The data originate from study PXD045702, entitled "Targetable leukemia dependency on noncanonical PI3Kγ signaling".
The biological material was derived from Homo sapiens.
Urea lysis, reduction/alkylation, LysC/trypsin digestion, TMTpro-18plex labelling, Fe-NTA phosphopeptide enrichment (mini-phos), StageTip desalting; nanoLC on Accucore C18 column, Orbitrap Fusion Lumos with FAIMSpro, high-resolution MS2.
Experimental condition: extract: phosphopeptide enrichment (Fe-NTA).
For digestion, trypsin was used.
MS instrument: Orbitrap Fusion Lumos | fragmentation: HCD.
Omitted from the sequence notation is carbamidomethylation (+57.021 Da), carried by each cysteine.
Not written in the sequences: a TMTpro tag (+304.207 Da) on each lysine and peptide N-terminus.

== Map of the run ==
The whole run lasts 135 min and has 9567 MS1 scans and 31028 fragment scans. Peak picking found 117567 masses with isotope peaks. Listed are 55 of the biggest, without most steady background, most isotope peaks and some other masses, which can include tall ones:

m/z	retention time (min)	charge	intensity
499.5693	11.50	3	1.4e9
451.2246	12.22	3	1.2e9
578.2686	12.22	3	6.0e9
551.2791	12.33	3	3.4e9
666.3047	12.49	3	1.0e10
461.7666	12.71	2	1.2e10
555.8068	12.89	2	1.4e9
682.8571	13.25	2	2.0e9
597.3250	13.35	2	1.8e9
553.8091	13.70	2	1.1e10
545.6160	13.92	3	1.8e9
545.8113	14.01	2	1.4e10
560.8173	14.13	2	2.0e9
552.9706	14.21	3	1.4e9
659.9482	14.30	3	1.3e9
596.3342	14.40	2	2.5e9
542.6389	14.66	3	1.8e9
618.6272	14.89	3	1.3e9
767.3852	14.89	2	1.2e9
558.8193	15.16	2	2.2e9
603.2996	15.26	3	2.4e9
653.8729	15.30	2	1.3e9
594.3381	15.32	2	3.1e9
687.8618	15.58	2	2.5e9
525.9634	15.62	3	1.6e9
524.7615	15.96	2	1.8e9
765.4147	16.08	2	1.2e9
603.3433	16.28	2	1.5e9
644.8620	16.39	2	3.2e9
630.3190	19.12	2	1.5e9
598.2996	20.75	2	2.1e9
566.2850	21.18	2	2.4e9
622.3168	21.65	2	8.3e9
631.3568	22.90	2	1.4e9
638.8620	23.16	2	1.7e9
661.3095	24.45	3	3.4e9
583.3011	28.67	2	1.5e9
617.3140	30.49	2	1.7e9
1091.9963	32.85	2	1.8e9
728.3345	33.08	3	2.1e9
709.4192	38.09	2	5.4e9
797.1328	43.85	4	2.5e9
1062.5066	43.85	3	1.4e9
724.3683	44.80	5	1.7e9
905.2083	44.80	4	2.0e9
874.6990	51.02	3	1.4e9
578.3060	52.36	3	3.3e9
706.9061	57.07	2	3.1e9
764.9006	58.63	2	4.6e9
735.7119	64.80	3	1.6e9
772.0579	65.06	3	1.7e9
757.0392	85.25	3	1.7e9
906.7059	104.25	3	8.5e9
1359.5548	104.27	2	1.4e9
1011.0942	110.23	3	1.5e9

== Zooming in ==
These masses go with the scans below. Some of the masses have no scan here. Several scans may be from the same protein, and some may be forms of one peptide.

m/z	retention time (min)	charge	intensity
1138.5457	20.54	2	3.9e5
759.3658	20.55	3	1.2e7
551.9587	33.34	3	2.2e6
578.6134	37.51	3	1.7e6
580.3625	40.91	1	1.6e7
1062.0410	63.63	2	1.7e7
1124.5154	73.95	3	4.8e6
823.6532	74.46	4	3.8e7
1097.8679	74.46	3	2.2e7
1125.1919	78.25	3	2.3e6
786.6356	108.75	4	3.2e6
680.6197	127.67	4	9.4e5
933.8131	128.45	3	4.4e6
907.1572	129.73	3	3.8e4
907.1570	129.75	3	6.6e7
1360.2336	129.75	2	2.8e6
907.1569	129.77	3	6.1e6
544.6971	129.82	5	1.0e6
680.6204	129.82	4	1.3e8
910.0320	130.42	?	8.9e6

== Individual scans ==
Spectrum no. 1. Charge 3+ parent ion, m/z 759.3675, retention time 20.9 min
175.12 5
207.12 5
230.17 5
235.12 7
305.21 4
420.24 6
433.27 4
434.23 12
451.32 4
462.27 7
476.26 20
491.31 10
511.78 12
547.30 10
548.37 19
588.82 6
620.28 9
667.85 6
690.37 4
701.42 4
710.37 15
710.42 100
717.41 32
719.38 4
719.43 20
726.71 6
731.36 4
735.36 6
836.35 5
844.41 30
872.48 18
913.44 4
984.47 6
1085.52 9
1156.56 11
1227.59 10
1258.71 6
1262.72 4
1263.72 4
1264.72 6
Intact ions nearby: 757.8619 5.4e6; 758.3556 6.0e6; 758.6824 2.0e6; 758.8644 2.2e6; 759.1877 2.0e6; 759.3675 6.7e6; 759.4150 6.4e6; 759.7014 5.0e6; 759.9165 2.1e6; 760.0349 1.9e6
Ions assigned:
175.12: y1 +R
434.23: y4 +GTT
844.41: y8
491.31: b2 +SV
717.41: b4 +PE
476.26: b6²⁺ +PH
511.78: b7²⁺ +A
547.30: b8²⁺ +A
913.44: y9-H3PO4
984.47: y10-H3PO4
1085.52: y11-H3PO4
1156.56: y12-H3PO4
1227.59: y13-H3PO4
731.36: y15-H3PO4²⁺
836.35: y16-NH3²⁺
588.82: b9-H2O²⁺
667.85: b11-H3PO4²⁺
726.71: p-H3PO4³⁺
207.12: internal PH-CO
235.12: internal PH
305.21: tag ion
Best match: SVPEPHAATAS(ph)PPTDGTTR (confidence 95%) or SVPEPHAAT(ph)ASPPTDGTTR (confidence 5%)
Protein: Microtubule-associated protein 1A (MAP1A, P78559)

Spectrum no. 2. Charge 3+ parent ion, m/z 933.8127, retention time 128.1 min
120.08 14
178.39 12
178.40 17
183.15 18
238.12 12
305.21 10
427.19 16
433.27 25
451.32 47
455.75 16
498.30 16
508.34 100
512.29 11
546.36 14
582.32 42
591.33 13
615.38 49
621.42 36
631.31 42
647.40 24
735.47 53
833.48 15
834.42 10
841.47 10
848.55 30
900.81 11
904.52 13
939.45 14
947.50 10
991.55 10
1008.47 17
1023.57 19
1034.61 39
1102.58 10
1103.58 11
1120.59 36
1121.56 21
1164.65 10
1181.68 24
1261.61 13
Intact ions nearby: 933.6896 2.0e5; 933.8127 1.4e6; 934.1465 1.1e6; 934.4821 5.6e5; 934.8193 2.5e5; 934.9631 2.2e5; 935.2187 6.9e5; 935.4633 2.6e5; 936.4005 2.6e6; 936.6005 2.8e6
Ions assigned:
451.32: y1 +K
508.34: y2 +G
621.42: y3 +L
735.47: y4 +N
848.55: y5 +L
1034.61: y7 +GE
1181.68: y8 +F
433.27: b1 +Q
546.36: b2 +L
939.45: b5 +S(ph)PE
1164.65: y8-NH3
615.38: b3-H3PO4
841.47: b5-H3PO4
1008.47: b6-H3PO4
1121.56: b7-H3PO4
120.08: imm(F)
305.21: tag ion
Best match: QLS(ph)PES(ph)LGTLQFGELNLGK (confidence 95%)
Protein: Microtubule-associated protein 1A (MAP1A, P78559)

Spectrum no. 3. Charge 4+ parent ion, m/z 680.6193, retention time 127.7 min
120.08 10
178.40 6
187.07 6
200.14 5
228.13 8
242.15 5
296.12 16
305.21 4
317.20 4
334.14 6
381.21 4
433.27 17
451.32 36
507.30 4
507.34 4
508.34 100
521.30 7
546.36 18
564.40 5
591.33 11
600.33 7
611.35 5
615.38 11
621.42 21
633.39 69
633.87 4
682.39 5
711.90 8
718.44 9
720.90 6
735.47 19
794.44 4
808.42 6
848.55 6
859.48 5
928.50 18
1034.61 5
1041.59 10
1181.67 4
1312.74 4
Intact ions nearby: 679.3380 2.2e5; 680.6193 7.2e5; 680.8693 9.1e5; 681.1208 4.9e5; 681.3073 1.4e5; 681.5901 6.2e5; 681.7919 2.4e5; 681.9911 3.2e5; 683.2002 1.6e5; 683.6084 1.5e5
Against scan 2, the neutral mass is about 79.97 Da lighter. Recurring here: that scan's b1, b2, y1, y2, y3, y4, y5 and y7. Shifted by that mass: that scan's b5 to 859.48.
Ions assigned:
451.32: y1 +K
508.34: y2 +G
621.42: y3 +L
735.47: y4 +N
848.55: y5 +L
1034.61: y7 +GE
433.27: b1 +Q
546.36: b2 +L
633.39: b3 +S
859.48: b5 +PE
718.44: y4-NH3
615.38: b3-H2O
928.50: b6-H3PO4
1041.59: b7-H3PO4
1312.74: b10-H3PO4
187.07: internal GE
200.14: internal LN-CO
228.13: internal LN
242.15: internal LQ
334.14: internal FGE
120.08: imm(F)
305.21: tag ion
Best match: QLSPES(ph)LGTLQFGELNLGK (confidence 98%)
Protein: Microtubule-associated protein 1A (MAP1A, P78559)

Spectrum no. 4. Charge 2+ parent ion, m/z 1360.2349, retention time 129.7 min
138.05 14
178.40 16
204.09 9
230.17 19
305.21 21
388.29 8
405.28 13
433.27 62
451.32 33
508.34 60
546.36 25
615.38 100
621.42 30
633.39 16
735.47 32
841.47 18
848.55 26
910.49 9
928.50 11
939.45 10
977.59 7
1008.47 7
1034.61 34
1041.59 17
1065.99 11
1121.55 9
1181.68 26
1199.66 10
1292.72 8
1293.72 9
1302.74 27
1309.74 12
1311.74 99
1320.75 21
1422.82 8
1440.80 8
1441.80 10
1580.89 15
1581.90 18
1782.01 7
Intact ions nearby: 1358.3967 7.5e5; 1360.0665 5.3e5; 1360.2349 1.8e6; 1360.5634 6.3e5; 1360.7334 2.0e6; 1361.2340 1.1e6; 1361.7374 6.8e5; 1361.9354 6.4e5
Same neutral mass as scan 3, at another charge, but 2 min later. A modification may sit on another residue here, which would move the fragments between the two sites. The peaks in common include that scan's b1, b2, y1, y2, y3, y4, y5 and y7.
Ions assigned:
451.32: y1 +K
508.34: y2 +G
621.42: y3 +L
735.47: y4 +N
848.55: y5 +L
977.59: y6 +E
1034.61: y7 +G
1181.68: y8 +F
1309.74: y9 +Q
1422.82: y10 +L
1580.89: y12 +GT
433.27: b1 +Q
546.36: b2 +L
939.45: b5 +S(ph)PE
1292.72: y9-NH3
615.38: b3-H3PO4
841.47: b5-H3PO4
928.50: b6-H3PO4
1008.47: b6-H2O
1041.59: b7-H3PO4
1121.55: b7-H2O
1199.66: b9-H3PO4
1440.80: b11-H3PO4
405.28: a1
305.21: tag ion
1293.72: y9-NH3 M+1
1441.80: b11-H3PO4 M+1
1581.90: y12 M+1
Best match: QLS(ph)PESLGTLQFGELNLGK (confidence 99%)
Protein: Microtubule-associated protein 1A (MAP1A, P78559)

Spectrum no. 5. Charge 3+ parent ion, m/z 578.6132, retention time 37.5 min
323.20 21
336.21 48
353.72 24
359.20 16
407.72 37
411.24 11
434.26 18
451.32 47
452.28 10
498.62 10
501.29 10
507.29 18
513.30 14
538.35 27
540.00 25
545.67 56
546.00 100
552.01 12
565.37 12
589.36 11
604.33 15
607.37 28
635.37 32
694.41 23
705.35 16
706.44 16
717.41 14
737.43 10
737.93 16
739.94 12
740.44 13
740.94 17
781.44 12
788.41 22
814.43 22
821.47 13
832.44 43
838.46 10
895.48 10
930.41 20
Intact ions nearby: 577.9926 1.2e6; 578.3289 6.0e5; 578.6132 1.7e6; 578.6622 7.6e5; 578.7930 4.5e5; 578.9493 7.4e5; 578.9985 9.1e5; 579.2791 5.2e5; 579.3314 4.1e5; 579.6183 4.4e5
Ions assigned:
451.32: y1 +K
538.35: y2 +S
705.35: y3 +S(ph)
434.26: b1 +E
930.41: b5
607.37: y3-H3PO4
706.44: y4-H3PO4
353.72: y4-H3PO4²⁺
821.47: y5-H3PO4
411.24: y5-H3PO4²⁺
604.33: b3-H3PO4
717.41: b4-H3PO4
832.44: b5-H3PO4
Best match: ETS(ph)LDVS(ph)SK (confidence 60%) or ET(ph)SLDVS(ph)SK (confidence 35%)
Protein: Microtubule-associated protein 1A (MAP1A, P78559)

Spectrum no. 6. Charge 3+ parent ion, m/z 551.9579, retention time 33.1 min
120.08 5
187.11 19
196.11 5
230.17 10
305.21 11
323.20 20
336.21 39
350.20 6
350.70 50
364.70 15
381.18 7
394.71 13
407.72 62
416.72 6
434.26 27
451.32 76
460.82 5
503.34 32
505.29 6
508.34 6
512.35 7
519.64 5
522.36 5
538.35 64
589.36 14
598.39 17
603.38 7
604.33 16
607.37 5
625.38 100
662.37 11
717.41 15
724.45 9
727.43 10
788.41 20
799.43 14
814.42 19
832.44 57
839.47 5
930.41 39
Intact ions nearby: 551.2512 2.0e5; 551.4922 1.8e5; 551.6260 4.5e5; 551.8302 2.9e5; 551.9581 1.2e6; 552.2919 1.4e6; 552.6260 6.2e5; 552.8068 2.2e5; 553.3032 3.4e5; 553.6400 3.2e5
Ions assigned:
451.32: y1 +K
538.35: y2 +S
625.38: y3 +S
724.45: y4 +V
839.47: y5 +D
434.26: b1 +E
930.41: b5
607.37: y3-H2O
604.33: b3-H3PO4
717.41: b4-H3PO4
832.44: b5-H3PO4
187.11: internal VS
305.21: tag ion
Best match: ETS(ph)LDVSSK (confidence 50%) or ET(ph)SLDVSSK (confidence 45%)
Protein: Microtubule-associated protein 1A (MAP1A, P78559)

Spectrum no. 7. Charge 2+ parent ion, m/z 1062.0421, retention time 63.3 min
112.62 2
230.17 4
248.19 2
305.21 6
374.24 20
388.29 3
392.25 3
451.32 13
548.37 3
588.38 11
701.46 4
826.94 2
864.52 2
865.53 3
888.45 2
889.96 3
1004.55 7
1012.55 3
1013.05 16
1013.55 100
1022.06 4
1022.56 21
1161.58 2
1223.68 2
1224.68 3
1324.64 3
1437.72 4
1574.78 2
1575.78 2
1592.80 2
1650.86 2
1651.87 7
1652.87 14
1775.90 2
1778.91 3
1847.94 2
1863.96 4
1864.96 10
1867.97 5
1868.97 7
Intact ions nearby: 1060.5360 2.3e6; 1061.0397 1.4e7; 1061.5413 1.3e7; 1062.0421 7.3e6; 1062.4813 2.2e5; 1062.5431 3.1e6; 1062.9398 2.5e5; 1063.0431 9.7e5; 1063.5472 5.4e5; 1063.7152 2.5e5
Ions assigned:
451.32: y1 +K
588.38: y2 +H
701.46: y3 +L
864.52: y4 +Y
305.21: tag ion
865.53: y4 M+1
Best match: S(ph)PCGLTEQYLHK picked at isotope +2 (confidence 65%) or SPCGLT(ph)EQYLHK picked at isotope +2 (confidence 20%)
Protein: Microtubule-associated protein 1A (MAP1A, P78559)

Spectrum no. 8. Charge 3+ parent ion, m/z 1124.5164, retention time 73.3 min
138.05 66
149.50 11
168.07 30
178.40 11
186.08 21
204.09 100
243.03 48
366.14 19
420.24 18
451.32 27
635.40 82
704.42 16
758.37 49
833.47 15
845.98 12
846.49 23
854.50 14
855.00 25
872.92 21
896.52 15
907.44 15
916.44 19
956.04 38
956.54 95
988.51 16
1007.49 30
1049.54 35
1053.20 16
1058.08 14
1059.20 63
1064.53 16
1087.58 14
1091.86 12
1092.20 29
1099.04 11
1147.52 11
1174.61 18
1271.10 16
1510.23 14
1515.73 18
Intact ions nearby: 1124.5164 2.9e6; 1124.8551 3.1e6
Ions assigned:
451.32: y1 +K
635.40: y3 +PS
1147.52: y7
420.24: b1 +D
988.51: b5
1087.58: b6 +V
1174.61: b7 +S
1515.73: b10 +PED
758.37: b10²⁺
872.92: b12²⁺ +TQ
704.42: y4-H3PO4
833.47: y5-H3PO4
1049.54: y7-H3PO4
907.44: b13-H3PO4²⁺
1007.49: b15-H3PO4²⁺
1091.86: p-H3PO4³⁺
1092.20: p-H3PO4³⁺ M+1
Best match: DRWPEVSPEDTQS(ph)LSLSEES(ph)PSK (confidence 45%) or DRWPEVSPEDTQSLS(ph)LSEES(ph)PSK (confidence 45%)
Protein: Microtubule-associated protein 1A (MAP1A, P78559)

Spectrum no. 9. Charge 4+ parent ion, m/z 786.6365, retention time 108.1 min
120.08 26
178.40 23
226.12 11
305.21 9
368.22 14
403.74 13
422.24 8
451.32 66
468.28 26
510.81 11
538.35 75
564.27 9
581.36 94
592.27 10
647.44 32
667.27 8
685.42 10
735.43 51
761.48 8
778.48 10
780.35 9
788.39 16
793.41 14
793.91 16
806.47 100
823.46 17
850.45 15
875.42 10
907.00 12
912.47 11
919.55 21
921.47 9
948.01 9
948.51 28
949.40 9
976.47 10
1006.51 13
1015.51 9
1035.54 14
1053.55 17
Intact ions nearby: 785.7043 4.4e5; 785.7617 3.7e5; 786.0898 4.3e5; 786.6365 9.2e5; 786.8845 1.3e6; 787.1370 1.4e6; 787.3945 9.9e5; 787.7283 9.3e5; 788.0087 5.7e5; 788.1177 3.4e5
Ions assigned:
451.32: y1 +K
538.35: y2 +S
685.42: y3 +F
468.28: b1 +Y
581.36: b2 +L
735.43: b4 +PG
806.47: b5 +A
919.55: b6 +I
793.41: b12²⁺
1053.55: y7-H3PO4
948.01: b15-H3PO4²⁺
778.48: a5
226.12: internal PGA
592.27: internal PDEHI
120.08: imm(F)
305.21: tag ion
793.91: b12²⁺ M+1
Best match: YLPGAITSPDEHILT(ph)PDS(ph)SFSK (confidence 45%) or YLPGAITSPDEHILT(ph)PDSS(ph)FSK (confidence 30%) or YLPGAITS(ph)PDEHILTPDS(ph)SFSK (confidence 10%) or YLPGAITS(ph)PDEHILTPDSS(ph)FSK (confidence 5%)
Protein: Microtubule-associated protein 1A (MAP1A, P78559)

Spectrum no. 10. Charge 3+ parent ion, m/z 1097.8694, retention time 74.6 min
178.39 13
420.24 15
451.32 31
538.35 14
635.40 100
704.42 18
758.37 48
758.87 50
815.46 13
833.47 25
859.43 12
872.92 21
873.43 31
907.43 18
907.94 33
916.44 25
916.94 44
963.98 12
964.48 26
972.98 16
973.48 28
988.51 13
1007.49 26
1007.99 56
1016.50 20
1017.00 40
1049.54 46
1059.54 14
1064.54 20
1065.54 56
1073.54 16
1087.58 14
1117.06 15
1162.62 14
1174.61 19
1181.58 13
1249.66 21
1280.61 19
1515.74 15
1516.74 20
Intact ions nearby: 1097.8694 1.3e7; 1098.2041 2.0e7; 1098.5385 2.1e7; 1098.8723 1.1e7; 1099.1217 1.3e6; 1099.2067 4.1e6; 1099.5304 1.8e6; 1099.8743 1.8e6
Ions assigned:
451.32: y1 +K
538.35: y2 +S
635.40: y3 +P
420.24: b1 +D
988.51: b5
1087.58: b6 +V
1174.61: b7 +S
1515.74: b10 +PED
758.37: b10²⁺
872.92: b12²⁺ +TQ
916.44: b13²⁺ +S
972.98: b14²⁺ +L
1016.50: b15²⁺ +S
704.42: y4-H3PO4
833.47: y5-H3PO4
1049.54: y7-H3PO4
1162.62: y8-H3PO4
1249.66: y9-H3PO4
907.43: b13-H2O²⁺
963.98: b14-H2O²⁺
964.48: b14-NH3²⁺
1007.49: b15-H2O²⁺
1007.99: b15-NH3²⁺
1064.54: b16-NH3²⁺
758.87: b10²⁺ M+1
873.43: b12²⁺ M+1
907.94: b13-H2O²⁺ M+1
916.94: b13²⁺ M+1
973.48: b14²⁺ M+1
1017.00: b15²⁺ M+1
1516.74: b10 M+1
Best match: DRWPEVSPEDTQSLSLSEES(ph)PSK (confidence 98%)
Protein: Microtubule-associated protein 1A (MAP1A, P78559)

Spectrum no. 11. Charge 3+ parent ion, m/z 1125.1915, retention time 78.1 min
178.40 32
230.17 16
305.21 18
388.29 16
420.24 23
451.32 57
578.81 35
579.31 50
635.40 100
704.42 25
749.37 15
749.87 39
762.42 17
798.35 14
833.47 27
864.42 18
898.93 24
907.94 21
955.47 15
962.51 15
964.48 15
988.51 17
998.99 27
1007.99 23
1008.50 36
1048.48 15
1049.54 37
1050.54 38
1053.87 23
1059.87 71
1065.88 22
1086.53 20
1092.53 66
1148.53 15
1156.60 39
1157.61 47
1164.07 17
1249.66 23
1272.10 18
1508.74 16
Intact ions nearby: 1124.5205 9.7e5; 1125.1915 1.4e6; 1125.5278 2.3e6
Ions assigned:
451.32: y1 +K
635.40: y3 +PS
420.24: b1 +D
762.42: b3 +RW
988.51: b5 +PE
798.35: b10²⁺
704.42: y4-H3PO4
833.47: y5-H3PO4
962.51: y6-H3PO4
1049.54: y7-H3PO4
1249.66: y9-H3PO4
1156.60: b7-H3PO4
578.81: b7-H3PO4²⁺
749.37: b10-H3PO4²⁺
305.21: tag ion
579.31: b7-H3PO4²⁺ M+1
749.87: b10-H3PO4²⁺ M+1
1050.54: y7-H3PO4 M+1
1157.61: b7-H3PO4 M+1
Best match: DRWPEVS(ph)PEDTQSLSLSEES(ph)PSK picked at isotope +2 (confidence 55%) or DRWPEVS(ph)PEDTQ(deam)SLSLSEES(ph)PSK picked at isotope +1 (confidence 45%)
Protein: Microtubule-associated protein 1A (MAP1A, P78559)

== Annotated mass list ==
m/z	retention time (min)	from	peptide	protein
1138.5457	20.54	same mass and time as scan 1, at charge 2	SVPEPHAATAS(ph)PPTDGTTR (site uncertain)	MAP1A
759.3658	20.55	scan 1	SVPEPHAATAS(ph)PPTDGTTR (site uncertain)	MAP1A
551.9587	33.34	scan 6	ETS(ph)LDVSSK (site uncertain)	MAP1A
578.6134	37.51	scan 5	ETS(ph)LDVS(ph)SK (site uncertain)	MAP1A
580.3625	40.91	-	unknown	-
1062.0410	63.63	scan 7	S(ph)PCGLTEQYLHK picked at isotope +2 (site uncertain)	MAP1A
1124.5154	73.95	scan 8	DRWPEVSPEDTQS(ph)LSLSEES(ph)PSK (site uncertain)	MAP1A
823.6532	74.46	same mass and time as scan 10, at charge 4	DRWPEVSPEDTQSLSLSEES(ph)PSK	MAP1A
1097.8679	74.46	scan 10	DRWPEVSPEDTQSLSLSEES(ph)PSK	MAP1A
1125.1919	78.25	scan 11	DRWPEVS(ph)PEDTQSLSLSEES(ph)PSK picked at isotope +2 (uncertain)	MAP1A
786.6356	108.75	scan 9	YLPGAITSPDEHILT(ph)PDS(ph)SFSK (site uncertain)	MAP1A
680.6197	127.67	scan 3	QLSPES(ph)LGTLQFGELNLGK	MAP1A
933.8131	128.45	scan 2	QLS(ph)PES(ph)LGTLQFGELNLGK	MAP1A
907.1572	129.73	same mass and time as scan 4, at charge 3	QLS(ph)PESLGTLQFGELNLGK	MAP1A
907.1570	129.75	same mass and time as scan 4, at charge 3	QLS(ph)PESLGTLQFGELNLGK	MAP1A
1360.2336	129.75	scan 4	QLS(ph)PESLGTLQFGELNLGK	MAP1A
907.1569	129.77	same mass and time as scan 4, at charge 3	QLS(ph)PESLGTLQFGELNLGK	MAP1A
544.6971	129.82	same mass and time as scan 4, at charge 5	QLS(ph)PESLGTLQFGELNLGK	MAP1A
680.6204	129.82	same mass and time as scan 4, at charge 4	QLS(ph)PESLGTLQFGELNLGK	MAP1A
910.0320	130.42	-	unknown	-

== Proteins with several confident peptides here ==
- Scans 1, 2, 3, 4, 5, 6, 7, 8, 9, 10 and 11: 6 peptides of Microtubule-associated protein 1A (MAP1A, P78559). These scans cover residues 1172-1234, 1254-1272 and 1304-1325 of its 2803 residues.